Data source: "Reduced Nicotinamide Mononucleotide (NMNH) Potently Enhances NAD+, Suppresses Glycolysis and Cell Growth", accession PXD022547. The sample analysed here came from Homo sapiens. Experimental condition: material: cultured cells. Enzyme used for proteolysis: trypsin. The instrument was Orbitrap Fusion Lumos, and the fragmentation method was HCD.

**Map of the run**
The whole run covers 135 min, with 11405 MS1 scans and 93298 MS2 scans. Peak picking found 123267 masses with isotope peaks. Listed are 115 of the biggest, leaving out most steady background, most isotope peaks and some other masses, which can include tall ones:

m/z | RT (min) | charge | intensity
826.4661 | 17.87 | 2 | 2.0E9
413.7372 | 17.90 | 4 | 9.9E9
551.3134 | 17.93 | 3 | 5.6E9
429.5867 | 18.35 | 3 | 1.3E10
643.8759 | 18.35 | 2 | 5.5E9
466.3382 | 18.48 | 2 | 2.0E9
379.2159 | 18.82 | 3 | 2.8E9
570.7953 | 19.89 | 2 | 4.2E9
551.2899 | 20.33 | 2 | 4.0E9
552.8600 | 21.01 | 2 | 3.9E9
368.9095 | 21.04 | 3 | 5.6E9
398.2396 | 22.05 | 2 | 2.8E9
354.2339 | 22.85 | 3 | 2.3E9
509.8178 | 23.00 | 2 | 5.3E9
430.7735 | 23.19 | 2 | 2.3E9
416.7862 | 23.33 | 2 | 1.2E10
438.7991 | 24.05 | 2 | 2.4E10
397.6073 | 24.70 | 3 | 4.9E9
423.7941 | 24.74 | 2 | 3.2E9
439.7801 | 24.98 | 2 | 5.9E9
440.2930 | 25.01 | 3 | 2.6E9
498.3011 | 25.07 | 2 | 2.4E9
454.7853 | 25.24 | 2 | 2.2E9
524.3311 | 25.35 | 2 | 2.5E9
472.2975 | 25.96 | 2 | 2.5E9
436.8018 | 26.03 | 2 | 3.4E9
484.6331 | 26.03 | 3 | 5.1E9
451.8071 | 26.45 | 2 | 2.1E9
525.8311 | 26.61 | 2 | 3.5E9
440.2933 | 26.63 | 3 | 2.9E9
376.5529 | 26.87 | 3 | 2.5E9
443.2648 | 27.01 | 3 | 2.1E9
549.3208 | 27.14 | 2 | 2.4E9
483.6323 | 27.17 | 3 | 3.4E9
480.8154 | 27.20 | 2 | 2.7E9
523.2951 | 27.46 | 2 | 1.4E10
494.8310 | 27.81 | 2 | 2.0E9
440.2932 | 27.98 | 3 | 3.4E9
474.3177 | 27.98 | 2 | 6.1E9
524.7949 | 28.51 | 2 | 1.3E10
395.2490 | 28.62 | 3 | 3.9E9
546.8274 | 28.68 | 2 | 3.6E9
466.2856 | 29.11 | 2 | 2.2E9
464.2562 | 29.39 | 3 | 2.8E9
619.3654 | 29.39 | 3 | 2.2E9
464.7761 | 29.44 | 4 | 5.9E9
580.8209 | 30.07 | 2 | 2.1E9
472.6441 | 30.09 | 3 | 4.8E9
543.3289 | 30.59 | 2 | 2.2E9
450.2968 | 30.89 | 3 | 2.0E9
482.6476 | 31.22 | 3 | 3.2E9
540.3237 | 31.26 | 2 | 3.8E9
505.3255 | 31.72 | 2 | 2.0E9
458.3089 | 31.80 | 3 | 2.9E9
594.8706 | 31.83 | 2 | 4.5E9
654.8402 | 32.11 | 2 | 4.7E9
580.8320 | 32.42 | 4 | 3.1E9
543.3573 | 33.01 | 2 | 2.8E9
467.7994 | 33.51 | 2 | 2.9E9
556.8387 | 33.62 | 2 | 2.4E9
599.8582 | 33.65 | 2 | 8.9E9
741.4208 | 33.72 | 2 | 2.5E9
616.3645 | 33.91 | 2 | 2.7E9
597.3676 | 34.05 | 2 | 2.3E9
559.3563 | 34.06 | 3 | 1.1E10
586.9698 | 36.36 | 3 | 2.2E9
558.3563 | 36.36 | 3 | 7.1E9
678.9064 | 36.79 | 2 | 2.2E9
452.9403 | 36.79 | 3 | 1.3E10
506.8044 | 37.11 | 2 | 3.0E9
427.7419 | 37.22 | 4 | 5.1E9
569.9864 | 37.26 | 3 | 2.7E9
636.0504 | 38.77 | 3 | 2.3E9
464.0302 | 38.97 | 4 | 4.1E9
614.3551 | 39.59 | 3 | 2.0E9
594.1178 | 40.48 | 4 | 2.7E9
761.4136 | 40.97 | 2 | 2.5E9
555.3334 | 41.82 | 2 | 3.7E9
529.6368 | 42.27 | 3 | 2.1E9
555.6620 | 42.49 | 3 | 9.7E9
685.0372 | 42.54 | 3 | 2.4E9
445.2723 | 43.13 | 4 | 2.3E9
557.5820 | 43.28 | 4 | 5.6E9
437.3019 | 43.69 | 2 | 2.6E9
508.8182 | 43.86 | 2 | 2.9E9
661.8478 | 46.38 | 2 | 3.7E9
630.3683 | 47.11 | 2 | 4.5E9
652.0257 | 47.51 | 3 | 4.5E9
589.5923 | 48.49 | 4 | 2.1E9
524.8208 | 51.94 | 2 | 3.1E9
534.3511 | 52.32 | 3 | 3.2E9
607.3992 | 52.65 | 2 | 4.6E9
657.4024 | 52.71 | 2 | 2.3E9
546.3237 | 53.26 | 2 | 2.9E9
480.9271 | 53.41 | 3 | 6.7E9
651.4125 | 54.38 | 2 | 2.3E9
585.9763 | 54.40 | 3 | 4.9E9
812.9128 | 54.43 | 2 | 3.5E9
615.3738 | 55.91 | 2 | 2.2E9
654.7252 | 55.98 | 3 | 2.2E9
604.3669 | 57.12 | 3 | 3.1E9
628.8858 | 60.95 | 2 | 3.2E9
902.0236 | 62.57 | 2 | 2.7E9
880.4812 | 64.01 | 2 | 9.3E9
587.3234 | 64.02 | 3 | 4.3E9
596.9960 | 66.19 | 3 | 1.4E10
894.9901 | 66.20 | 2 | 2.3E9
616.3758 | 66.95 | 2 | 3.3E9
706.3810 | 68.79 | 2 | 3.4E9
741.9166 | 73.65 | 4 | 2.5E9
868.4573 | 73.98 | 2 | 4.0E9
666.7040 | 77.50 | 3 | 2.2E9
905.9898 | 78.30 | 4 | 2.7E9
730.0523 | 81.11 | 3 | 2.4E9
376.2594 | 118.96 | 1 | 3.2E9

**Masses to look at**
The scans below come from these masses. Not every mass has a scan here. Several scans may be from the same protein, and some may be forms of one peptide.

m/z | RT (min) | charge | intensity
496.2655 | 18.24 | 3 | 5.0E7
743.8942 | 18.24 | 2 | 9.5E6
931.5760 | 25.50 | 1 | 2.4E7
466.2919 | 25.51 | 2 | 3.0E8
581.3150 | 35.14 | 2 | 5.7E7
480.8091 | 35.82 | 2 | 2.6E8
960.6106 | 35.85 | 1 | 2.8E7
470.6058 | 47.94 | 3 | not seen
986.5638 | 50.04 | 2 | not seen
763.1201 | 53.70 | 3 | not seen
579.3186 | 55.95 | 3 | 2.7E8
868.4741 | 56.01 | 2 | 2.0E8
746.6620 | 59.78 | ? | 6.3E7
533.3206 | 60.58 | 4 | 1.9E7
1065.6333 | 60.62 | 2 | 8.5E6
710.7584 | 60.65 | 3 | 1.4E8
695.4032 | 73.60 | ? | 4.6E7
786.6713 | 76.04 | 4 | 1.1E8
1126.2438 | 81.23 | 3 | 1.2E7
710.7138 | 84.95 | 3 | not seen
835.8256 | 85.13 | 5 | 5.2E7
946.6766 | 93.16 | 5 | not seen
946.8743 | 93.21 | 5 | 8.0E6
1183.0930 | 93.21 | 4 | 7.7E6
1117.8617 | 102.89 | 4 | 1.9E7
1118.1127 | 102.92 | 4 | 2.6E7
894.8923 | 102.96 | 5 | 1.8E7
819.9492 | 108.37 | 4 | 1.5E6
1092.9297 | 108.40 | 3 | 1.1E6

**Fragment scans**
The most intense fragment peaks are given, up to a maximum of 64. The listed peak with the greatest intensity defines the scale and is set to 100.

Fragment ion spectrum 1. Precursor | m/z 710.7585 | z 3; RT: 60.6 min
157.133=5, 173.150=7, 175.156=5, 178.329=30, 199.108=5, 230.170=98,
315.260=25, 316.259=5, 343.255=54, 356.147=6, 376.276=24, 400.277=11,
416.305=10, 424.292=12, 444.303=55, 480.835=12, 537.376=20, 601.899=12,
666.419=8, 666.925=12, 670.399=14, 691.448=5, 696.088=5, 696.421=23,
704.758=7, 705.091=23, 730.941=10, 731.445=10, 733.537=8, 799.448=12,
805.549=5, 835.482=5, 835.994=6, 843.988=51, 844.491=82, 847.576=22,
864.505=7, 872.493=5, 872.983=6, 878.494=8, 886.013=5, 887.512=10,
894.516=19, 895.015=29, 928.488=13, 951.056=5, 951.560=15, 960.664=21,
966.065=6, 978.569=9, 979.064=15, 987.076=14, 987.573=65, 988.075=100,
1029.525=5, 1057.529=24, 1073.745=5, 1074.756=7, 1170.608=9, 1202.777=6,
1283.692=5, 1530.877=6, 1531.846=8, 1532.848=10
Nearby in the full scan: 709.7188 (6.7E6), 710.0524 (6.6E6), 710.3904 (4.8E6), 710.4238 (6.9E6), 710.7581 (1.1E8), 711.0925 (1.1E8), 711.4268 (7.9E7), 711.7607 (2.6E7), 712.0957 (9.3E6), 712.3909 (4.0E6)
ID: [TMT6plex]-LTPEEEEILNK[TMT6plex]K[TMT6plex]
Probability correct: 99%
Interpreted peaks: 199.108 internal TP, 230.170 intact tag, 315.260 a_1+, 343.255 b_1+, 356.147 internal PEE, 376.276 y_1+, 416.305 a_2+, 424.292 y_3++, 444.303 b_2+, 480.835 y_4++, 537.376 y_5++, 601.899 y_6++, 666.419 y_7++, 666.925 y_7++ M+1, 670.399 b_4+, 704.758 parent-H2O+++, 705.091 parent-NH3+++, 730.941 y_8++, 731.445 y_8++ M+1, 733.537 y_2+, 799.448 b_5+, 835.482 y_10-NH3++, 843.988 y_10++, 844.491 y_10++ M+1, 847.576 y_3+, 894.516 y_11++, 895.015 y_11++ M+1, 928.488 b_6+, 960.664 y_4+, 1029.525 a_7+, 1057.529 b_7+, 1073.745 y_5+, 1170.608 b_8+, 1202.777 y_6+, 1283.692 b_9+

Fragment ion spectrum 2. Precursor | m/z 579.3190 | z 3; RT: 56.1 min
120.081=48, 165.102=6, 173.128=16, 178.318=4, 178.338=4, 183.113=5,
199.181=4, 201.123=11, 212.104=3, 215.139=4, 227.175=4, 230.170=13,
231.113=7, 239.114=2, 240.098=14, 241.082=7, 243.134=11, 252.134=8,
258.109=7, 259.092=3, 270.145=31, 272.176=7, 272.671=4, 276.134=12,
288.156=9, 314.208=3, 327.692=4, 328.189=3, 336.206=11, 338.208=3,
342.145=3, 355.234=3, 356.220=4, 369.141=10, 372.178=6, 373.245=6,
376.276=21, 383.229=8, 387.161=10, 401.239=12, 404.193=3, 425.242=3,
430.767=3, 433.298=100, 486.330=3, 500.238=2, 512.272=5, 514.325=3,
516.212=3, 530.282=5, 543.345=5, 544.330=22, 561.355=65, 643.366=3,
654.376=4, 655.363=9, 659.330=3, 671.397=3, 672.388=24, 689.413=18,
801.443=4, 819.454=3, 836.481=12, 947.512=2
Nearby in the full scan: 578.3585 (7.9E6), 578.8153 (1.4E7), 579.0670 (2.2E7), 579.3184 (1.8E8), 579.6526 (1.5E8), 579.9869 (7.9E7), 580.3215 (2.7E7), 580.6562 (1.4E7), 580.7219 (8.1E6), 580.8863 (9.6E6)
ID: ISSLLEEQFQQGK[TMT6plex]
Probability correct: 99%
Interpreted peaks: 120.081 F immonium, 173.128 a_2+, 183.113 b_2-H2O+, 199.181 internal LL-CO, 201.123 b_2+, 215.139 internal LE-CO, 227.175 internal LL, 230.170 intact tag, 240.098 internal EQ-H2O, 241.082 internal EE-H2O, 243.134 internal LE, 258.109 internal EQ, 259.092 internal EE, 270.145 b_3-H2O+, 272.671 y_3-NH3++, 276.134 internal QF, 288.156 b_3+, 314.208 internal SLL, 338.208 internal LLE-H2O, 356.220 internal LLE, 372.178 internal LEE, 373.245 a_4+, 376.276 y_1+, 383.229 b_4-H2O+, 401.239 b_4+, 404.193 internal QFQ, 433.298 y_2+, 486.330 a_5+, 500.238 internal LEEQ, 514.325 b_5+, 543.345 y_3-H2O+, 544.330 y_3-NH3+, 561.355 y_3+, 643.366 b_6+, 672.388 y_4-NH3+, 689.413 y_4+, 819.454 y_5-NH3+, 836.481 y_5+, 947.512 y_6-NH3+

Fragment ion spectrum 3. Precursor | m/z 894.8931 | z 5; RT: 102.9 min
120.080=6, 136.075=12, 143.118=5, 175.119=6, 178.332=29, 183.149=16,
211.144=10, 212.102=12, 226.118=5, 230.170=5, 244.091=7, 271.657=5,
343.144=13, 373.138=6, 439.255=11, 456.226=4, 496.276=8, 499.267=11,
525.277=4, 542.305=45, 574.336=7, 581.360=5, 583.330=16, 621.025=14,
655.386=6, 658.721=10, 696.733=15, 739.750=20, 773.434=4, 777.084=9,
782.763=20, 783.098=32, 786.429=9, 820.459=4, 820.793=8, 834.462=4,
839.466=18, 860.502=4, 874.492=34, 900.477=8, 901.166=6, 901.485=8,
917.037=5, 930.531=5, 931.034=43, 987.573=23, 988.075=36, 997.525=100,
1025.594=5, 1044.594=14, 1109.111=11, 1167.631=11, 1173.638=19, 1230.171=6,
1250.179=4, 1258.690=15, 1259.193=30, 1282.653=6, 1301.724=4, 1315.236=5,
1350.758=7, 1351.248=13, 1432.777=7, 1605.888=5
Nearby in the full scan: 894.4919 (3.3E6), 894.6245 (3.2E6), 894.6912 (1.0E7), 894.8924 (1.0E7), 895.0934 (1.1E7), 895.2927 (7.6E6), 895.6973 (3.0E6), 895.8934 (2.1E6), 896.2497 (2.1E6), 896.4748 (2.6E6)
ID: [TMT6plex]-K[TMT6plex]PLRYEASTNELINEELGIAYPIIDGIPNMIPQAAR at M+2
Probability correct: 99%
Interpreted peaks: 136.075 Y immonium, 175.119 y_1+, 183.149 internal PL-CO, 211.144 internal PL, 212.102 internal PN, 226.118 internal PQ, 230.170 intact tag, 244.091 internal NE, 271.657 y_5++, 343.144 internal PNM, 373.138 internal NEE, 439.255 internal PIID, 456.226 internal IPNM, 496.276 internal PIIDG, 499.267 y_9++, 525.277 y_5-NH3+, 542.305 y_5+, 583.330 b_11+++, 621.025 b_12+++, 655.386 y_6+, 658.721 b_13+++, 696.733 b_14+++, 739.750 b_15+++, 782.763 b_16+++, 783.098 b_16+++ M+1, 786.429 y_7+, 820.459 b_17+++, 820.793 b_17+++ M+1, 839.466 b_18+++, 874.492 b_11++, 900.477 y_8+, 901.485 y_8+ M+1, 931.034 b_12++, 987.573 b_13++, 988.075 b_13++ M+1, 997.525 y_9+, 1044.594 b_14++, 1109.111 b_15++, 1167.631 y_11+, 1173.638 b_16++, 1230.171 b_17++, 1250.179 b_18-NH3++, 1258.690 b_18++, 1259.193 b_18++ M+1, 1282.653 y_12+, 1315.236 b_19++, 1350.758 b_20++, 1351.248 b_20++ M+1, 1605.888 y_15+

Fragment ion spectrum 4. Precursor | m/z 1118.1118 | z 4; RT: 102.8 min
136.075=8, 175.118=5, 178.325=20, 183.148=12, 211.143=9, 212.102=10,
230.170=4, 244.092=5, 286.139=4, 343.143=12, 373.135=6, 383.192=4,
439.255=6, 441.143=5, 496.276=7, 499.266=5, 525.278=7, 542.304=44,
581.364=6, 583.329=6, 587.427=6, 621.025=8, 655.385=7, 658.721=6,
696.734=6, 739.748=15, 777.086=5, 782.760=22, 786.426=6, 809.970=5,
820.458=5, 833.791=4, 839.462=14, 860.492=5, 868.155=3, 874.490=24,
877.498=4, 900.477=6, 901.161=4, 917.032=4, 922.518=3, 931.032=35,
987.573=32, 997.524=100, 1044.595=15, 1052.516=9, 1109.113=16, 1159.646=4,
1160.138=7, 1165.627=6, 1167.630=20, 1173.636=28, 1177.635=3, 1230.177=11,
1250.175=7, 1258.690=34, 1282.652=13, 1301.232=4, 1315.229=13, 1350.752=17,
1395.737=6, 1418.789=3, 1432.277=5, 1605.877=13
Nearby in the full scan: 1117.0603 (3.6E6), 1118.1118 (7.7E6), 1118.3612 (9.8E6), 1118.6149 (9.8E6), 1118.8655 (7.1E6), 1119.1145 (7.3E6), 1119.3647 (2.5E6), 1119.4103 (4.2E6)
ID: [TMT6plex]-K[TMT6plex]PLRYEASTNELINEELGIAYPIIDGIPNMIPQAAR at M+1
Probability correct: 99%
Interpreted peaks: 136.075 Y immonium, 175.118 y_1+, 183.148 internal PL-CO, 211.143 internal PL, 212.102 internal PN, 230.170 intact tag, 244.092 internal NE, 286.139 internal IDG, 343.143 internal PNM, 373.135 internal NEE, 383.192 internal DGIP, 439.255 internal PIID, 496.276 internal PIIDG, 499.266 y_9++, 525.278 y_5-NH3+, 542.304 y_5+, 583.329 b_11+++, 587.427 b_1+, 621.025 b_12+++, 655.385 y_6+, 658.721 b_13+++, 696.734 b_14+++, 739.748 b_15+++, 782.760 b_16+++, 786.426 y_7+, 809.970 b_10++, 820.458 b_17+++, 839.462 b_18+++, 874.490 b_11++, 900.477 y_8+, 922.518 b_12-NH3++, 931.032 b_12++, 987.573 b_13++, 997.524 y_9+, 1044.595 b_14++, 1109.113 b_15++, 1167.630 y_11+, 1173.636 b_16++, 1230.177 b_17++, 1250.175 b_18-NH3++, 1258.690 b_18++, 1282.652 y_12+, 1315.229 b_19++, 1350.752 b_20++, 1395.737 y_13+, 1432.277 b_21++, 1605.877 y_15+

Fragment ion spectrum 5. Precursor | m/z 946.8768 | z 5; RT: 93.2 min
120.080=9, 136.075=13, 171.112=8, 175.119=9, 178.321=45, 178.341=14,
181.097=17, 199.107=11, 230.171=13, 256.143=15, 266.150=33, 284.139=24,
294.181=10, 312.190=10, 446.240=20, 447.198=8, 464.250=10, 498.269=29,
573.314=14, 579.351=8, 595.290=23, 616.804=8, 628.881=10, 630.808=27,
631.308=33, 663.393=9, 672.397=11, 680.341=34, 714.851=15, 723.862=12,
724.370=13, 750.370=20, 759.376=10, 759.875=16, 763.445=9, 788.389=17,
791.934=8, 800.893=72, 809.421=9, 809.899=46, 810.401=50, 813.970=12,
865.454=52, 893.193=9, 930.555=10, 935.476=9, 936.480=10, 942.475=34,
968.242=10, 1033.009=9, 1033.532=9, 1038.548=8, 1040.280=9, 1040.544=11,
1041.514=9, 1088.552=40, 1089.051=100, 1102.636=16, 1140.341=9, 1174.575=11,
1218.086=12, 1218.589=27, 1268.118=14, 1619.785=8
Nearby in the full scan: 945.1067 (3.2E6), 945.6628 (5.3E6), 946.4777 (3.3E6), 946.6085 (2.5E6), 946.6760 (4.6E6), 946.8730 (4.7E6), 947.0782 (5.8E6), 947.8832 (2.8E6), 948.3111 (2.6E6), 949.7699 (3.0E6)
ID: [TMT6plex]-DLDFSTSHGAVSATPPAPTLVSGDPWYPWYNWK[TMT6plex]QPPER at M+2
Probability correct: 90%
Interpreted peaks: 120.080 F immonium, 136.075 Y immonium, 171.112 internal AV, 175.119 y_1+, 181.097 internal TP-H2O, 199.107 internal TP, 230.171 intact tag, 256.143 internal PW-CO, 266.150 internal PPA, 284.139 internal PW, 294.181 internal PTL-H2O, 312.190 internal PTL, 464.250 internal PPAPT, 498.269 y_4+, 573.314 b_3+, 579.351 internal PAPTLV, 595.290 b_9++, 630.808 b_10++, 631.308 b_10++ M+1, 680.341 b_11++, 714.851 b_12-H2O++, 723.862 b_12++, 724.370 b_12++ M+1, 750.370 b_13-H2O++, 759.376 b_13++, 759.875 b_13++ M+1, 800.893 b_14-H2O++, 809.899 b_14++, 810.401 b_14++ M+1, 865.454 y_11++, 942.475 b_17++, 1041.514 b_19++, 1088.552 y_14++, 1089.051 b_20-H2O++, 1174.575 y_16++, 1218.086 y_17++, 1218.589 y_17++ M+1, 1268.118 b_24-H2O++

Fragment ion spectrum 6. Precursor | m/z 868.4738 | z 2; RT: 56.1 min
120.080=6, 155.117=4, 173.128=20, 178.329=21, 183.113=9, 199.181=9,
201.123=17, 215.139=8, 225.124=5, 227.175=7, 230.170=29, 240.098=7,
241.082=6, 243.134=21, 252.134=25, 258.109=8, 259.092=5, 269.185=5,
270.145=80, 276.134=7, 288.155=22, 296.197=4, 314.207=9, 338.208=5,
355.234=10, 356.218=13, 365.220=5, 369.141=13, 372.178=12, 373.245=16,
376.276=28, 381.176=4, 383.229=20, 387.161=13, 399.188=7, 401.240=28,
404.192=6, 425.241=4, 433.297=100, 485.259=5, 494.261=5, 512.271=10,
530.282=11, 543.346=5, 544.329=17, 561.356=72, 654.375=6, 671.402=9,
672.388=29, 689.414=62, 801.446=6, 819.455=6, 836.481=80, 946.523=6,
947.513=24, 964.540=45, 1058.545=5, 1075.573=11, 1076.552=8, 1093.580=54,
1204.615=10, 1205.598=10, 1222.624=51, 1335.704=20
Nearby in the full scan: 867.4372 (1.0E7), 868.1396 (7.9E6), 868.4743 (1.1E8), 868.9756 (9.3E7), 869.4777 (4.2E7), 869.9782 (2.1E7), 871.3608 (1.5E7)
The same neutral mass as scan 2, at another charge and at about the same time. Shared peaks include that scan's b_2+, b_3+, b_4+, y_1+, y_2+, y_3+, y_4+ and y_5+.
ID: ISSLLEEQFQQGK[TMT6plex]
Probability correct: 99%
Interpreted peaks: 120.080 F immonium, 173.128 a_2+, 183.113 b_2-H2O+, 199.181 internal LL-CO, 201.123 b_2+, 215.139 internal LE-CO, 225.124 internal LE-H2O, 227.175 internal LL, 230.170 intact tag, 240.098 internal EQ-H2O, 241.082 internal EE-H2O, 243.134 internal LE, 258.109 internal EQ, 259.092 internal EE, 270.145 b_3-H2O+, 276.134 internal QF, 288.155 b_3+, 296.197 internal SLL-H2O, 314.207 internal SLL, 338.208 internal LLE-H2O, 356.218 internal LLE, 372.178 internal LEE, 373.245 a_4+, 376.276 y_1+, 383.229 b_4-H2O+, 401.240 b_4+, 404.192 internal QFQ, 433.297 y_2+, 485.259 internal LLEE, 543.346 y_3-H2O+, 544.329 y_3-NH3+, 561.356 y_3+, 671.402 y_4-H2O+, 672.388 y_4-NH3+, 689.414 y_4+, 819.455 y_5-NH3+, 836.481 y_5+, 947.513 y_6-NH3+, 964.540 y_6+, 1075.573 y_7-H2O+, 1076.552 y_7-NH3+, 1093.580 y_7+, 1204.615 y_8-H2O+, 1205.598 y_8-NH3+, 1222.624 y_8+, 1335.704 y_9+

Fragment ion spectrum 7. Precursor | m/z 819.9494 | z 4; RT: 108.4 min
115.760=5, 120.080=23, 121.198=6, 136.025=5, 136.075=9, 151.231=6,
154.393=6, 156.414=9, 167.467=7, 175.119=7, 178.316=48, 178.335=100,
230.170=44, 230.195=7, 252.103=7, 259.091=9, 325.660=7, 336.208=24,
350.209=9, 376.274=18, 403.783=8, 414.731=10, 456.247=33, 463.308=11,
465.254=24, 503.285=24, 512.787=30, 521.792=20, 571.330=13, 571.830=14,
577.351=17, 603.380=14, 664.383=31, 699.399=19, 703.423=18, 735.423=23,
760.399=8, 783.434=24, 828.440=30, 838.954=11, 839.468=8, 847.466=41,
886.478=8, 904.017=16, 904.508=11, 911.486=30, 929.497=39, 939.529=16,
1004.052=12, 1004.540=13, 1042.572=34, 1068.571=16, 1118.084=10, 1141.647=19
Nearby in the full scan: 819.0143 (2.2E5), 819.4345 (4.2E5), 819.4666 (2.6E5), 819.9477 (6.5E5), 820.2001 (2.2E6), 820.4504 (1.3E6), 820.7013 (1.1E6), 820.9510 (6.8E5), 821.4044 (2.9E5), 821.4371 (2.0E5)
ID: [TMT6plex]-IC[Carbamidomethyl]PVETLVEEAIQC[Carbamidomethyl]AEK[TMT6plex]IASNSK[TMT6plex]
Probability correct: 99%
Interpreted peaks: 230.170 intact tag, 259.091 internal EE, 376.274 y_1+, 463.308 y_2+, 503.285 b_2+, 577.351 y_3+, 603.380 y_7++, 664.383 y_4+, 699.399 b_4+, 703.423 y_9++, 735.423 y_5+, 783.434 y_10++, 828.440 b_5+, 838.954 y_11-NH3++, 847.466 y_11++, 904.017 y_12++, 911.486 b_6-H2O+, 929.497 b_6+, 939.529 y_13++, 1004.052 y_14++, 1042.572 b_7+, 1068.571 y_15++, 1141.647 b_8+

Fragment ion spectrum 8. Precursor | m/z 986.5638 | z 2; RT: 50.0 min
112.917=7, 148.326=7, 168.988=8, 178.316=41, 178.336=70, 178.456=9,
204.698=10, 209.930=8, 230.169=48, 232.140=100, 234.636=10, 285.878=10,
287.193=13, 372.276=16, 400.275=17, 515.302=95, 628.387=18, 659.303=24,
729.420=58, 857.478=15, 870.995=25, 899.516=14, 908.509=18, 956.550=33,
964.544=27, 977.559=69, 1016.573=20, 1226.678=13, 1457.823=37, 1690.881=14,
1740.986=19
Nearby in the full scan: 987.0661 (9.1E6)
ID: [TMT6plex]-GIDLTQVK[TMT6plex]GTGPDGR
Probability correct: 99%
Interpreted peaks: 230.169 intact tag, 232.140 y_2+, 287.193 b_1+, 372.276 a_2+, 400.275 b_2+, 515.302 b_3+, 628.387 b_4+, 659.303 y_7+, 729.420 b_5+, 857.478 b_6+, 870.995 b_13++, 899.516 b_14++, 956.550 b_7+, 977.559 parent-H2O++, 1016.573 y_8+, 1226.678 y_10-NH3+, 1457.823 y_12+, 1740.986 b_13+

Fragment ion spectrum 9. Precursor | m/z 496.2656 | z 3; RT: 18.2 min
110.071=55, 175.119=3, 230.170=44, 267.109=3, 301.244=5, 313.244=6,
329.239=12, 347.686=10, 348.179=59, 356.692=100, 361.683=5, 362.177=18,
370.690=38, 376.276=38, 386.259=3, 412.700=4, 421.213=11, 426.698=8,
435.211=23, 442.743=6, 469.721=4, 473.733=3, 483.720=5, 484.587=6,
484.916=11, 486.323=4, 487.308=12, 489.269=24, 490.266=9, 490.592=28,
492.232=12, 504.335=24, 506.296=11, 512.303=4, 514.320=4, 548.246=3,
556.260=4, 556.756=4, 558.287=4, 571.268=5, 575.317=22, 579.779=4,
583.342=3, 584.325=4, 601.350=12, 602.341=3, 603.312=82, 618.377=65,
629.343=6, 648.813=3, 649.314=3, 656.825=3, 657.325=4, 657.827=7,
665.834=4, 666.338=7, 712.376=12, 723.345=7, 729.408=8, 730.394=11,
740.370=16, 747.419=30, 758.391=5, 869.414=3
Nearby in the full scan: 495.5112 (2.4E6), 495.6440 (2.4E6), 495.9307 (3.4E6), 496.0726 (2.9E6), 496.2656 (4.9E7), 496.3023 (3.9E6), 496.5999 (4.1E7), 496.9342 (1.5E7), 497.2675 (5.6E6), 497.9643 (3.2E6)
ID: [TMT6plex]-VC[Carbamidomethyl]NHENQK[TMT6plex]
Probability correct: 99%
Interpreted peaks: 110.071 H immonium, 230.170 intact tag, 267.109 internal HE, 301.244 a_1+, 329.239 b_1+, 361.683 b_4-H2O++, 362.177 b_4-NH3++, 370.690 b_4++, 376.276 y_1+, 426.698 b_5-NH3++, 435.211 b_5++, 442.743 y_5++, 483.720 b_6-NH3++, 486.323 y_2-H2O+, 487.308 y_2-NH3+, 489.269 b_2+, 490.266 parent-H2O+++, 490.592 parent-NH3+++, 492.232 b_6++, 504.335 y_2+, 556.260 b_7++, 571.268 y_7-NH3++, 575.317 a_3+, 579.779 y_7++, 601.350 y_3-NH3+, 603.312 b_3+, 618.377 y_3+, 712.376 a_4+, 723.345 b_4-NH3+, 729.408 y_4-H2O+, 730.394 y_4-NH3+, 740.370 b_4+, 747.419 y_4+, 869.414 b_5+

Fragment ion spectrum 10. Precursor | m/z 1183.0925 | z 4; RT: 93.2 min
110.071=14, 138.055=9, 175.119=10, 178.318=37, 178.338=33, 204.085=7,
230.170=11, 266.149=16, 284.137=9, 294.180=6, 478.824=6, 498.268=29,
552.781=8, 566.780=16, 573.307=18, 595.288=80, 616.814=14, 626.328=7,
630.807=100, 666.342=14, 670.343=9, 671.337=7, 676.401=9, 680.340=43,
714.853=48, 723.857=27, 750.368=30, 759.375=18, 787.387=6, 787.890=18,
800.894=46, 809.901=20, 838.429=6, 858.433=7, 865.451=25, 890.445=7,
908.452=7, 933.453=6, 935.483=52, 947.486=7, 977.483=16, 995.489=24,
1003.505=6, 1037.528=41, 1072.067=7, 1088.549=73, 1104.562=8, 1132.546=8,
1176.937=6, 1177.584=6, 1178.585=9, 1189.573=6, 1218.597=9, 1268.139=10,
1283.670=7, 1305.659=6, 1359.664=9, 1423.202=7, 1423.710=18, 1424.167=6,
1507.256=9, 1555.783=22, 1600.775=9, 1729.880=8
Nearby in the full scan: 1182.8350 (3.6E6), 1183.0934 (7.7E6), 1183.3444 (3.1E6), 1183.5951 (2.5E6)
ID: [TMT6plex]-DLDFSTSHGAVSATPPAPTLVSGDPWYPWYNWK[TMT6plex]QPPER at M+1
Probability correct: 90%
Interpreted peaks: 110.071 H immonium, 175.119 y_1+, 230.170 intact tag, 266.149 internal PPA, 284.137 internal PW, 498.268 y_4+, 566.780 b_8++, 573.307 b_3+, 595.288 b_9++, 626.328 y_5+, 630.807 b_10++, 671.337 b_11-H2O++, 680.340 b_11++, 714.853 b_12-H2O++, 723.857 b_12++, 750.368 b_13-H2O++, 759.375 b_13++, 800.894 b_14-H2O++, 809.901 b_14++, 858.433 b_15++, 865.451 y_11++, 890.445 b_6-H2O+, 908.452 b_6+, 933.453 b_17-H2O++, 977.483 b_7-H2O+, 995.489 b_7+, 1037.528 y_24+++, 1088.549 y_14++, 1132.546 b_8+, 1178.585 parent-NH3++++, 1189.573 b_9+, 1268.139 b_24-H2O++, 1359.664 b_11+, 1423.202 y_21++, 1423.710 y_21++ M+1, 1507.256 y_23++, 1555.783 y_24++, 1600.775 b_14-H2O+, 1729.880 y_11+

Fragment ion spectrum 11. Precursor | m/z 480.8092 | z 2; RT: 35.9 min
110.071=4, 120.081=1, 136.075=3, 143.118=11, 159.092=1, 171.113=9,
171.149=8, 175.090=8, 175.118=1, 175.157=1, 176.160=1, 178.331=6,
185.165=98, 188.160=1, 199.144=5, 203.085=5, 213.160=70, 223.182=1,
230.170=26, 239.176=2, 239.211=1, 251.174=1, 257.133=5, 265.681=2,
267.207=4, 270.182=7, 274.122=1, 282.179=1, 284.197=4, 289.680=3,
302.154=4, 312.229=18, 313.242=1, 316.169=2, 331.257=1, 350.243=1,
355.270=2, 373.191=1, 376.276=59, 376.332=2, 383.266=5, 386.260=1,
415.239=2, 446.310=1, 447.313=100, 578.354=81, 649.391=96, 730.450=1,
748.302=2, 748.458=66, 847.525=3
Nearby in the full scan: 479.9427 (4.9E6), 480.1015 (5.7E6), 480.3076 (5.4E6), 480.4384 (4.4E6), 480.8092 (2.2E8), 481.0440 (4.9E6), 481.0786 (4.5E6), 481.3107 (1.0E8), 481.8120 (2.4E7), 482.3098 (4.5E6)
ID: IVVAMAK[TMT6plex]
Probability correct: 99%
Interpreted peaks: 143.118 internal VA-CO, 171.113 internal VA, 171.149 internal VV-CO, 175.090 internal AM-CO, 185.165 a_2+, 199.144 internal VV, 203.085 internal AM, 213.160 b_2+, 230.170 intact tag, 270.182 internal VVA, 274.122 internal AMA, 302.154 internal VAM, 312.229 b_3+, 355.270 a_4+, 373.191 internal VAMA, 376.276 y_1+, 383.266 b_4+, 447.313 y_2+, 578.354 y_3+, 649.391 y_4+, 748.458 y_5+, 847.525 y_6+

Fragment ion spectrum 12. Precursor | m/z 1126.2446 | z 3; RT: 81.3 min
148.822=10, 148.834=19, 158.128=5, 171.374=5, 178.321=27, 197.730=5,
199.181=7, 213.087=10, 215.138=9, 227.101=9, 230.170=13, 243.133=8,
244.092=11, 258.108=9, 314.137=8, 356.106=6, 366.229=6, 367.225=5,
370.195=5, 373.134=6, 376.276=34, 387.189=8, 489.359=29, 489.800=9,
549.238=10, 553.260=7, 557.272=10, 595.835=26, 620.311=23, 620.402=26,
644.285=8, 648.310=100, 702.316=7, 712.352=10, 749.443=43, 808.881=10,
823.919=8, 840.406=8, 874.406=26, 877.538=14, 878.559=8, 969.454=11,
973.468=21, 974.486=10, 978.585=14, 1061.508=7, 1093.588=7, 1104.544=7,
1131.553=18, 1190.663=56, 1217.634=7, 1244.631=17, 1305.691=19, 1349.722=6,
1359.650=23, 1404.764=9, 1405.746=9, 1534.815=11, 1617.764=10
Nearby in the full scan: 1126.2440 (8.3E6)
ID: none found

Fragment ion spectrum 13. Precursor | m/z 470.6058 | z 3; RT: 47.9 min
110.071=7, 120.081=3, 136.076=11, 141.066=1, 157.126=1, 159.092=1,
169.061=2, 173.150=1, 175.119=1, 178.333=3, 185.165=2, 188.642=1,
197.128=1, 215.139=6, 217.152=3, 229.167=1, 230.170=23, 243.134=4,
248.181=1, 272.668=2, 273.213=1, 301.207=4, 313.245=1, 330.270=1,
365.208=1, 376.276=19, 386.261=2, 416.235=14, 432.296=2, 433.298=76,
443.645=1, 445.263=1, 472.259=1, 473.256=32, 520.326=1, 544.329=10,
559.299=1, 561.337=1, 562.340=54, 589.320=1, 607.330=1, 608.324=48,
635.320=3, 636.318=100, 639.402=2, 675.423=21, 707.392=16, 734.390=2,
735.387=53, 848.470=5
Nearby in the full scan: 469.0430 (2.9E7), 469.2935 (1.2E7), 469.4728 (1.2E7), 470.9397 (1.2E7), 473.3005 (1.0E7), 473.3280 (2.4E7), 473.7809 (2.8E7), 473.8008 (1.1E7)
ID: [TMT6plex]-ADGYVLEGK[TMT6plex]
Probability correct: 99%
Interpreted peaks: 136.076 Y immonium, 188.642 y_1++, 215.139 internal LE-CO, 217.152 y_2++, 230.170 intact tag, 243.134 internal LE, 272.668 y_3-H2O++, 273.213 a_1+, 301.207 b_1+, 376.276 y_1+, 416.235 b_2+, 433.298 y_2+, 445.263 a_3+, 473.256 b_3+, 544.329 y_3-H2O+, 562.340 y_3+, 608.324 a_4+, 636.318 b_4+, 675.423 y_4+, 707.392 a_5+, 735.387 b_5+, 848.470 b_6+

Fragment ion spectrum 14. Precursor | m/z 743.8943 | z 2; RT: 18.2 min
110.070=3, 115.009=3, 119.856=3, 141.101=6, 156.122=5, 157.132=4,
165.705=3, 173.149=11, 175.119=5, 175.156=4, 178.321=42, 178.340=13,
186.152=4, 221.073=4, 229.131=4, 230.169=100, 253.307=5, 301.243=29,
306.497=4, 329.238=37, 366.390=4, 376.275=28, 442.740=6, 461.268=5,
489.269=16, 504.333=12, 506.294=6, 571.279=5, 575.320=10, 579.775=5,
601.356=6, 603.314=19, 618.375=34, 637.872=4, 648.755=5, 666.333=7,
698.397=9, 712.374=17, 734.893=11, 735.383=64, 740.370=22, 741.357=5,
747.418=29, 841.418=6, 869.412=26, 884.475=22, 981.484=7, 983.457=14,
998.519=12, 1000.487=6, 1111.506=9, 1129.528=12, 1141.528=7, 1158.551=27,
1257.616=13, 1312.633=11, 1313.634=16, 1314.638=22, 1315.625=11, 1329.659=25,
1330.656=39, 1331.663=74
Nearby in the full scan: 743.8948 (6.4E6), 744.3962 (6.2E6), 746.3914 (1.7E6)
Same neutral mass as scan 9, at another charge and at about the same time. Recurring here: scan 9's b_4+, b_5+, y_1+, y_2+, y_3+, y_4+, y_5++ and y_7++.
ID: [TMT6plex]-VC[Carbamidomethyl]NHENQK[TMT6plex]
Probability correct: 99%
Interpreted peaks: 110.070 H immonium, 230.169 intact tag, 301.243 a_1+, 329.238 b_1+, 376.275 y_1+, 442.740 y_5++, 489.269 b_2+, 504.333 y_2+, 575.320 a_3+, 579.775 y_7++, 601.356 y_3-NH3+, 603.314 b_3+, 618.375 y_3+, 712.374 a_4+, 734.893 parent-H2O++, 735.383 parent-NH3++, 740.370 b_4+, 747.418 y_4+, 841.418 a_5+, 869.412 b_5+, 884.475 y_5+, 981.484 y_6-NH3+, 983.457 b_6+, 998.519 y_6+, 1111.506 b_7+, 1141.528 y_7-NH3+, 1158.551 y_7+

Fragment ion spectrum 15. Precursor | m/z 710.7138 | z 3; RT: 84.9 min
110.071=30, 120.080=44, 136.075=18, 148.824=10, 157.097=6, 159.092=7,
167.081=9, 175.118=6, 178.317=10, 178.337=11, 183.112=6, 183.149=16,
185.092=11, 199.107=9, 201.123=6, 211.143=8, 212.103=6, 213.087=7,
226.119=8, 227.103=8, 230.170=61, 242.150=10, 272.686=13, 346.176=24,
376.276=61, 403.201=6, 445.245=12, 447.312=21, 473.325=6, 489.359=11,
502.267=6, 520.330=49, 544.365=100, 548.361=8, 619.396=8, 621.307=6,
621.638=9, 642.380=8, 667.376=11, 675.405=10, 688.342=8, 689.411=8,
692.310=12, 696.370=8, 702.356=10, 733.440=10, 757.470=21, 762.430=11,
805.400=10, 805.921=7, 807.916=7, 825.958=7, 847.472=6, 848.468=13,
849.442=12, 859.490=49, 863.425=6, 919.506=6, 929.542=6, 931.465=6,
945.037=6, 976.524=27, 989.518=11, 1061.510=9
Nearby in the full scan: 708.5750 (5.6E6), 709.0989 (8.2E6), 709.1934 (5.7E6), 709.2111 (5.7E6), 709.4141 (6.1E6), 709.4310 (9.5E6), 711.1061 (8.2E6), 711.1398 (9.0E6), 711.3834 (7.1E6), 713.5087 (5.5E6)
ID: WFGSDVLQQPLPSMPAK[TMT6plex]
Probability correct: 99%
Interpreted peaks: 120.080 F immonium, 159.092 W immonium, 230.170 intact tag, 272.686 y_3++, 376.276 y_1+, 447.312 y_2+, 544.365 y_3+, 675.405 y_4+, 692.310 b_6+, 762.430 y_5+, 859.490 y_6+, 1061.510 b_9+

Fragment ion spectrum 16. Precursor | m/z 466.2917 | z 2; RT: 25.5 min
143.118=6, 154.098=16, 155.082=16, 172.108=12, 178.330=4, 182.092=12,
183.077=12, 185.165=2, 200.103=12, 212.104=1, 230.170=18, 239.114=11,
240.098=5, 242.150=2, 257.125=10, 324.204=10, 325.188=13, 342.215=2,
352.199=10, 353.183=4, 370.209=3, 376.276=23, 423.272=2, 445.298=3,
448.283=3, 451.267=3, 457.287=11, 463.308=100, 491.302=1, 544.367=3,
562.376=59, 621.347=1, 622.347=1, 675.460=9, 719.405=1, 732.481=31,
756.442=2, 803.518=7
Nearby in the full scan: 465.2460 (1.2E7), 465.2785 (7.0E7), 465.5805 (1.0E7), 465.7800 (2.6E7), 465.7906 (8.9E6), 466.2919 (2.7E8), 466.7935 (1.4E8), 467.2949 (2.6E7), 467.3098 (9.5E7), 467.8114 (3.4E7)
ID: QAGLVSK[TMT6plex]
Probability correct: 99%
Interpreted peaks: 172.108 a_2+, 182.092 b_2-H2O+, 183.077 b_2-NH3+, 200.103 b_2+, 230.170 intact tag, 239.114 b_3-H2O+, 240.098 b_3-NH3+, 242.150 internal AGL, 257.125 b_3+, 342.215 a_4+, 352.199 b_4-H2O+, 353.183 b_4-NH3+, 370.209 b_4+, 376.276 y_1+, 445.298 y_2-H2O+, 451.267 b_5-H2O+, 457.287 parent-H2O++, 463.308 y_2+, 544.367 y_3-H2O+, 562.376 y_3+, 675.460 y_4+, 732.481 y_5+, 803.518 y_6+

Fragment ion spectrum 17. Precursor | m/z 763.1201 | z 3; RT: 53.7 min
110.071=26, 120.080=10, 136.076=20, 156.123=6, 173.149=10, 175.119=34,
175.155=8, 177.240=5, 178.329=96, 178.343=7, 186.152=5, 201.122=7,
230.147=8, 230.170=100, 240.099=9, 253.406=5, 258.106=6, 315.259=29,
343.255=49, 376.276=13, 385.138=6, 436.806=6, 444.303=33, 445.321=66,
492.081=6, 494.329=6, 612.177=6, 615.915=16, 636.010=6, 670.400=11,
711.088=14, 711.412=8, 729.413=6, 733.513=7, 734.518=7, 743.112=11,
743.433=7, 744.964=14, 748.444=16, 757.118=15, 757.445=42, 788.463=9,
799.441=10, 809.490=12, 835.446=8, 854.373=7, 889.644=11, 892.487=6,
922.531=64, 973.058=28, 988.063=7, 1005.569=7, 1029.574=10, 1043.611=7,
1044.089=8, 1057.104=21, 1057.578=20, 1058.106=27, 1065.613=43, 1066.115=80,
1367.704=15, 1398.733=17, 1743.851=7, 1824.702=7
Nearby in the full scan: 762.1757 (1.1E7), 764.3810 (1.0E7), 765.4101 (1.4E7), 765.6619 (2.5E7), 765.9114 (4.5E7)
Against scan 1, the neutral mass is about 157.08 Da heavier. The peaks in common include that scan's b_1+, b_2+, b_4+ and b_5+. Shifted by that mass, divided by the ion's charge: scan 1's y_5++ to 615.915 (y_6++ here), y_7++ to 744.964 (y_8++ here), y_8++ to 809.490 (y_9++ here), y_10++ to 922.531 (y_11++ here), y_11++ to 973.058 (y_12++ here).
ID: [TMT6plex]-LTPEEEEILN[Deamidated]K[TMT6plex]K[TMT6plex]R
Probability correct: 99%
Interpreted peaks: 175.119 y_1+, 230.170 intact tag, 315.259 a_1+, 343.255 b_1+, 436.806 y_3-NH3++, 444.303 b_2+, 445.321 y_3++, 494.329 y_4-NH3++, 615.915 y_6++, 670.400 b_4+, 744.964 y_8++, 757.118 parent-H2O+++, 757.445 parent-NH3+++, 799.441 b_5+, 809.490 y_9++, 889.644 y_3+, 922.531 y_11++, 973.058 y_12++, 1398.733 b_10+

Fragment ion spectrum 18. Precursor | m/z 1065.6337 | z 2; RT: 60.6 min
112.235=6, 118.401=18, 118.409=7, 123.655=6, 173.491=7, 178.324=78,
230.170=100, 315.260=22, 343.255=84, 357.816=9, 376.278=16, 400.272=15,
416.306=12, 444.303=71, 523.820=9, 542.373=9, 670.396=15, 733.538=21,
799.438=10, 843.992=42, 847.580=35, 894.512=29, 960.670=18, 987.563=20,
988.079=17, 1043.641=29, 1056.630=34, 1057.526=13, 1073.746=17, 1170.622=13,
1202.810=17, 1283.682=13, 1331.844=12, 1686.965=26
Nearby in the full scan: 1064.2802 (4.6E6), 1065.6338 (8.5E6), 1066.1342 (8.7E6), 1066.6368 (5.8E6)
Same neutral mass as scan 1, at another charge and at about the same time. Recurring here: that scan's b_9+, y_1+, y_2+, y_3+, y_4+, y_5+, y_10++ and y_11++.
ID: [TMT6plex]-LTPEEEEILNK[TMT6plex]K[TMT6plex]
Probability correct: 99%
Interpreted peaks: 230.170 intact tag, 315.260 a_1+, 343.255 b_1+, 376.278 y_1+, 416.306 a_2+, 444.303 b_2+, 670.396 b_4+, 733.538 y_2+, 799.438 b_5+, 843.992 y_10++, 847.580 y_3+, 894.512 y_11++, 960.670 y_4+, 1056.630 parent-H2O++, 1057.526 b_7+, 1073.746 y_5+, 1170.622 b_8+, 1202.810 y_6+, 1283.682 b_9+, 1331.844 y_7+, 1686.965 y_10+

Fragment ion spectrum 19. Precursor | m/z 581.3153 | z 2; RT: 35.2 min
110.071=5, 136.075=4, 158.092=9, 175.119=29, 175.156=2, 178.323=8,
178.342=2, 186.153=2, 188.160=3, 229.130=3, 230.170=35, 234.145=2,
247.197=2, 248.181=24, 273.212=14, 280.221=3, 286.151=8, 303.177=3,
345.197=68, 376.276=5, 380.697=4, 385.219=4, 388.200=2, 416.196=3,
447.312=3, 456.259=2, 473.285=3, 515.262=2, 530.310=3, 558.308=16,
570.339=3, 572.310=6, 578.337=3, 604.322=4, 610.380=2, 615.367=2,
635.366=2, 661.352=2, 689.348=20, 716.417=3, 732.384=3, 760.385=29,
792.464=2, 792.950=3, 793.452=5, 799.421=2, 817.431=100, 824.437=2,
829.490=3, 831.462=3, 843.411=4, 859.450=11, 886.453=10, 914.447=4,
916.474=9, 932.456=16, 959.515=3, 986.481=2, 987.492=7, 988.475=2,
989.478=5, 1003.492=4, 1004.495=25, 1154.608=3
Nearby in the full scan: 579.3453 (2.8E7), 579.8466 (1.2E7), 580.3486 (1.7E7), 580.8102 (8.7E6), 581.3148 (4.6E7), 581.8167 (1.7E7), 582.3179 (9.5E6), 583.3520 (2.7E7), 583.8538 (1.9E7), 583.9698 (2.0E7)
ID: [TMT6plex]-N[Deamidated]GGVMAVGAR
Probability correct: 99%
Interpreted peaks: 158.092 y_1-NH3+, 175.119 y_1+, 229.130 y_2-NH3+, 230.170 intact tag, 286.151 y_3-NH3+, 303.177 y_3+, 345.197 b_1+, 385.219 y_4-NH3+, 456.259 y_5-NH3+, 473.285 y_5+, 530.310 a_4+, 558.308 b_4+, 572.310 parent-H2O++, 604.322 y_6+, 661.352 a_5+, 689.348 b_5+, 760.385 b_6+, 817.431 y_9+, 831.462 a_7+, 859.450 b_7+, 916.474 b_8+

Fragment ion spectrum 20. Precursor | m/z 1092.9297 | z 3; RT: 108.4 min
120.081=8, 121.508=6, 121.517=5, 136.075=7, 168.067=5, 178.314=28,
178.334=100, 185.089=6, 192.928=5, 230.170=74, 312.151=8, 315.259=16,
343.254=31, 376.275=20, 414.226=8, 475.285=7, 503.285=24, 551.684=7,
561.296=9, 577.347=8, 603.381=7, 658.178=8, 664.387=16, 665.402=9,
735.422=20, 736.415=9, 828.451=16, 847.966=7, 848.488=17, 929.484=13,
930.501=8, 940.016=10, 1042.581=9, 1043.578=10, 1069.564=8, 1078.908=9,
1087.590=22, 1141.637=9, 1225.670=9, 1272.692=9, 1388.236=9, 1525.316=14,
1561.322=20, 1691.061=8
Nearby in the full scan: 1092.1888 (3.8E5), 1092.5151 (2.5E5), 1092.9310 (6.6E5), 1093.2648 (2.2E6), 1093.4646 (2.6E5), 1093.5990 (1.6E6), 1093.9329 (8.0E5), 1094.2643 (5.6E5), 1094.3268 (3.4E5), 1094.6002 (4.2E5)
Same neutral mass as scan 7, at another charge and at about the same time. Shared peaks include scan 7's b_6+, b_7+, b_8+, y_1+, y_3+, y_4+, y_5+ and y_7++.
ID: [TMT6plex]-IC[Carbamidomethyl]PVETLVEEAIQC[Carbamidomethyl]AEK[TMT6plex]IASNSK[TMT6plex]
Probability correct: 99%
Interpreted peaks: 230.170 intact tag, 315.259 a_1+, 343.254 b_1+, 376.275 y_1+, 475.285 a_2+, 503.285 b_2+, 577.347 y_3+, 603.381 y_7++, 664.387 y_4+, 735.422 y_5+, 828.451 b_5+, 848.488 y_6+, 929.484 b_6+, 1042.581 b_7+, 1043.578 b_7+ M+1, 1141.637 b_8+

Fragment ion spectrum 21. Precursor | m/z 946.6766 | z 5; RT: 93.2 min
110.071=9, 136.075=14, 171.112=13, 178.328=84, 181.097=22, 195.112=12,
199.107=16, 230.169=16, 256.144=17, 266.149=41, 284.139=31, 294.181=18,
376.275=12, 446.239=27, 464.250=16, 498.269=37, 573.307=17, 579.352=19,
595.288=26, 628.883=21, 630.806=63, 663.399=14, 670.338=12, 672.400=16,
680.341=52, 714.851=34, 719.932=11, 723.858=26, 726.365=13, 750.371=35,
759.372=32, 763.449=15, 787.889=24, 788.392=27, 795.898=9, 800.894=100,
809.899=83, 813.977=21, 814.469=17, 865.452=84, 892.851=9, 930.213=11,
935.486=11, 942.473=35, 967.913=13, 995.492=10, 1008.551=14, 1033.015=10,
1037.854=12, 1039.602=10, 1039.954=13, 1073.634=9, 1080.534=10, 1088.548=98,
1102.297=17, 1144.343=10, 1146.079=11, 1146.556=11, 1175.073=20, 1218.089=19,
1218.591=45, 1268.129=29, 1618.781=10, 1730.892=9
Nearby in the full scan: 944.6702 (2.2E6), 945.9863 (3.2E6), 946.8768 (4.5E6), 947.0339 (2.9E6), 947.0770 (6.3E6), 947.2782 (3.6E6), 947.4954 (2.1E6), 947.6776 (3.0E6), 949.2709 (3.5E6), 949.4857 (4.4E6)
ID: [TMT6plex]-DLDFSTSHGAVSATPPAPTLVSGDPWYPWYNWK[TMT6plex]QPPER at M+1
Probability correct: 90%
Interpreted peaks: 110.071 H immonium, 136.075 Y immonium, 171.112 internal AV, 181.097 internal TP-H2O, 195.112 internal PP, 199.107 internal TP, 230.169 intact tag, 256.144 internal PW-CO, 266.149 internal PPA, 284.139 internal PW, 464.250 internal PPAPT, 498.269 y_4+, 573.307 b_3+, 579.352 internal PAPTLV, 595.288 b_9++, 630.806 b_10++, 672.400 internal WK[TMT6plex]Q, 680.341 b_11++, 714.851 b_12-H2O++, 723.858 b_12++, 750.371 b_13-H2O++, 759.372 b_13++, 800.894 b_14-H2O++, 809.899 b_14++, 865.452 y_11++, 942.473 b_17++, 995.492 b_7+, 1088.548 y_14++, 1146.079 y_15++, 1218.089 y_17++, 1218.591 y_17++ M+1, 1268.129 b_24-H2O++, 1618.781 b_14+

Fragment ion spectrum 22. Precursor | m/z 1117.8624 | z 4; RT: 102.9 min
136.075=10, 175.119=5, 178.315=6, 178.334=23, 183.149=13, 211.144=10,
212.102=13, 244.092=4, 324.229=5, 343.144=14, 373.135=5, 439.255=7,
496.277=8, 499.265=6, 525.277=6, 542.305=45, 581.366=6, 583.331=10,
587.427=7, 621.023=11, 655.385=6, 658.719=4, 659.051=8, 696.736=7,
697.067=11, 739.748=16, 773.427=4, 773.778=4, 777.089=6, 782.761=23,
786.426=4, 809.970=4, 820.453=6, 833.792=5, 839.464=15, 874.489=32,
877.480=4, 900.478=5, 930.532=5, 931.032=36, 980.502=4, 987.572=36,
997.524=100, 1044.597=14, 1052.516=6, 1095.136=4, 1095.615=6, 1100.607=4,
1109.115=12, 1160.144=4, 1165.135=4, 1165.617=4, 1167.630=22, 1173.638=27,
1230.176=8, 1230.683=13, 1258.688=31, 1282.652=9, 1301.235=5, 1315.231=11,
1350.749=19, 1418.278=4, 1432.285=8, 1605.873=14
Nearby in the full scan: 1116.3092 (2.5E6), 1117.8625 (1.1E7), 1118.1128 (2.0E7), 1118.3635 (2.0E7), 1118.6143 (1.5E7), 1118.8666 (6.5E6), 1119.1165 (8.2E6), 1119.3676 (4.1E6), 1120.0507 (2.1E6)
ID: [TMT6plex]-K[TMT6plex]PLRYEASTNELINEELGIAYPIIDGIPNMIPQAAR
Probability correct: 99%
Interpreted peaks: 136.075 Y immonium, 175.119 y_1+, 183.149 internal PL-CO, 211.144 internal PL, 212.102 internal PN, 244.092 internal NE, 324.229 internal PII, 343.144 internal PNM, 373.135 internal NEE, 439.255 internal PIID, 496.277 internal PIIDG, 499.265 y_9++, 525.277 y_5-NH3+, 542.305 y_5+, 583.331 b_11+++, 587.427 b_1+, 621.023 b_12+++, 655.385 y_6+, 658.719 b_13+++, 659.051 b_13+++ M+1, 696.736 b_14+++, 697.067 b_14+++ M+1, 739.748 b_15+++, 782.761 b_16+++, 786.426 y_7+, 809.970 b_10++, 820.453 b_17+++, 839.464 b_18+++, 874.489 b_11++, 900.478 y_8+, 931.032 b_12++, 980.502 y_9-NH3+, 987.572 b_13++, 997.524 y_9+, 1044.597 b_14++, 1100.607 b_15-NH3++, 1109.115 b_15++, 1165.135 b_16-NH3++, 1167.630 y_11+, 1173.638 b_16++, 1230.176 b_17++, 1230.683 b_17++ M+1, 1258.688 b_18++, 1282.652 y_12+, 1315.231 b_19++, 1350.749 b_20++, 1432.285 b_21++, 1605.873 y_15+

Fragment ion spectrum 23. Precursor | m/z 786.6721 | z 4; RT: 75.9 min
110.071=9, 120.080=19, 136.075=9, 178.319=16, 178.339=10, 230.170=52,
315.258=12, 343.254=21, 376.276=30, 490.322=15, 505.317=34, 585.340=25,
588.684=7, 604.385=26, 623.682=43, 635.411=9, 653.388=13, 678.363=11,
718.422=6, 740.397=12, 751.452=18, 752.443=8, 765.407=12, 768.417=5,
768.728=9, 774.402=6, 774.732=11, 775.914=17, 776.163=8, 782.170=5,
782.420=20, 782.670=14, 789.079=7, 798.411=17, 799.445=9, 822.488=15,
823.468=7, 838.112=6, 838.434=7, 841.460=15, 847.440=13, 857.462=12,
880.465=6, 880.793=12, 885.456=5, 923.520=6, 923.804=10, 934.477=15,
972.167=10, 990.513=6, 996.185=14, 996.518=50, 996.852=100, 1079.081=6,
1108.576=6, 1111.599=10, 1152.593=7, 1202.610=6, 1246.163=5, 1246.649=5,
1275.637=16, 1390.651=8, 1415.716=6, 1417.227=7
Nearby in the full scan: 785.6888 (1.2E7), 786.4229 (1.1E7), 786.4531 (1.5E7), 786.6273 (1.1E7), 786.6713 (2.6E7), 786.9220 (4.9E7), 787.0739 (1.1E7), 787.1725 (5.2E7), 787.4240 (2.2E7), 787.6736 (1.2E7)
ID: [TMT6plex]-LFYSTFATDDRK[TMT6plex]EGMTAFVEK[TMT6plex]
Probability correct: 99%
Interpreted peaks: 120.080 F immonium, 136.075 Y immonium, 230.170 intact tag, 315.258 a_1+, 343.254 b_1+, 376.276 y_1+, 490.322 b_2+, 505.317 y_2+, 585.340 y_11+++, 604.385 y_3+, 623.682 y_12+++, 653.388 b_3+, 678.363 b_13+++, 751.452 y_4+, 768.417 y_16+++, 774.732 b_16+++, 782.170 parent-H2O++++, 782.420 parent-NH3++++, 782.670 parent-NH3++++ M+1, 798.411 b_17+++, 799.445 y_10++, 822.488 y_5+, 841.460 b_5+, 847.440 b_18+++, 880.465 b_19+++, 880.793 b_19+++ M+1, 885.456 y_19+++, 934.477 y_20+++, 1111.599 y_8+, 1152.593 b_16-H2O++, 1246.163 y_18++, 1275.637 b_9+

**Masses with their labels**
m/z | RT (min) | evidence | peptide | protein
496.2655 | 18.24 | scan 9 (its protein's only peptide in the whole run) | [TMT6plex]-VC[Carbamidomethyl]NHENQK[TMT6plex] | DIAPH3 (rests on one peptide)
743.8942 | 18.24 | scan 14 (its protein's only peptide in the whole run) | [TMT6plex]-VC[Carbamidomethyl]NHENQK[TMT6plex] | DIAPH3 (rests on one peptide)
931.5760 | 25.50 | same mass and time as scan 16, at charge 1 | QAGLVSK[TMT6plex] | ECHS1
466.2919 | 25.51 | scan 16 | QAGLVSK[TMT6plex] | ECHS1
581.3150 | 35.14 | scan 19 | [TMT6plex]-N[Deamidated]GGVMAVGAR | TACO1
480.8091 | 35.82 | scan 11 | IVVAMAK[TMT6plex] | ECHS1
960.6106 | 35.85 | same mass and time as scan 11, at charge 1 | IVVAMAK[TMT6plex] | ECHS1
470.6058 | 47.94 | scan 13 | [TMT6plex]-ADGYVLEGK[TMT6plex] | RPS8
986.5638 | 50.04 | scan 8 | [TMT6plex]-GIDLTQVK[TMT6plex]GTGPDGR | DLAT
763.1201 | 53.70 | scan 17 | [TMT6plex]-LTPEEEEILN[Deamidated]K[TMT6plex]K[TMT6plex]R | RPS8
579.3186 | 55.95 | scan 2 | ISSLLEEQFQQGK[TMT6plex] | RPS8
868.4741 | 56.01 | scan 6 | ISSLLEEQFQQGK[TMT6plex] | RPS8
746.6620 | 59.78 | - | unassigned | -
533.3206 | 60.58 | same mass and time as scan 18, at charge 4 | [TMT6plex]-LTPEEEEILNK[TMT6plex]K[TMT6plex] | RPS8
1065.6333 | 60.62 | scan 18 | [TMT6plex]-LTPEEEEILNK[TMT6plex]K[TMT6plex] | RPS8
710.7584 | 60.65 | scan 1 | [TMT6plex]-LTPEEEEILNK[TMT6plex]K[TMT6plex] | RPS8
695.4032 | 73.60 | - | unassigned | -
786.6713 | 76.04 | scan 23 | [TMT6plex]-LFYSTFATDDRK[TMT6plex]EGMTAFVEK[TMT6plex] | ECHS1
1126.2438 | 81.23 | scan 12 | unassigned | -
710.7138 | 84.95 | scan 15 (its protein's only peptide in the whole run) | WFGSDVLQQPLPSMPAK[TMT6plex] | EIF4ENIF1 (rests on one peptide)
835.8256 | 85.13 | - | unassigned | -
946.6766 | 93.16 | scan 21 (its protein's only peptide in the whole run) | [TMT6plex]-DLDFSTSHGAVSATPPAPTLVSGDPWYPWYNWK[TMT6plex]QPPER at M+1 | MRPS18B (rests on one peptide)
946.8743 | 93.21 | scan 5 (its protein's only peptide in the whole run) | [TMT6plex]-DLDFSTSHGAVSATPPAPTLVSGDPWYPWYNWK[TMT6plex]QPPER at M+2 | MRPS18B (rests on one peptide)
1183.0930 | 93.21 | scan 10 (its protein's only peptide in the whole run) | [TMT6plex]-DLDFSTSHGAVSATPPAPTLVSGDPWYPWYNWK[TMT6plex]QPPER at M+1 | MRPS18B (rests on one peptide)
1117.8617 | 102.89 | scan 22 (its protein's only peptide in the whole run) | [TMT6plex]-K[TMT6plex]PLRYEASTNELINEELGIAYPIIDGIPNMIPQAAR | PYURF (rests on one peptide)
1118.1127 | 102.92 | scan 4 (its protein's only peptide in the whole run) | [TMT6plex]-K[TMT6plex]PLRYEASTNELINEELGIAYPIIDGIPNMIPQAAR at M+1 | PYURF (rests on one peptide)
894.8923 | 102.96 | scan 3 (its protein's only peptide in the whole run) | [TMT6plex]-K[TMT6plex]PLRYEASTNELINEELGIAYPIIDGIPNMIPQAAR at M+2 | PYURF (rests on one peptide)
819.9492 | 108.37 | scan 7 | [TMT6plex]-IC[Carbamidomethyl]PVETLVEEAIQC[Carbamidomethyl]AEK[TMT6plex]IASNSK[TMT6plex] | ECHS1
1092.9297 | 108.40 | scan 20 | [TMT6plex]-IC[Carbamidomethyl]PVETLVEEAIQC[Carbamidomethyl]AEK[TMT6plex]IASNSK[TMT6plex] | ECHS1

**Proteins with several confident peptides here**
- Scans 1, 2, 6, 13, 17 and 18: 4 peptides of Small ribosomal subunit protein eS8 (RPS8, P62241). These scans cover residues 129-141, 158-170 and 185-193 of its 208 residues.
- Scans 7, 11, 16, 20 and 23: 4 peptides of Enoyl-CoA hydratase, mitochondrial (ECHS1, P30084). These scans cover residues 205-241 and 262-282 of its 290 residues.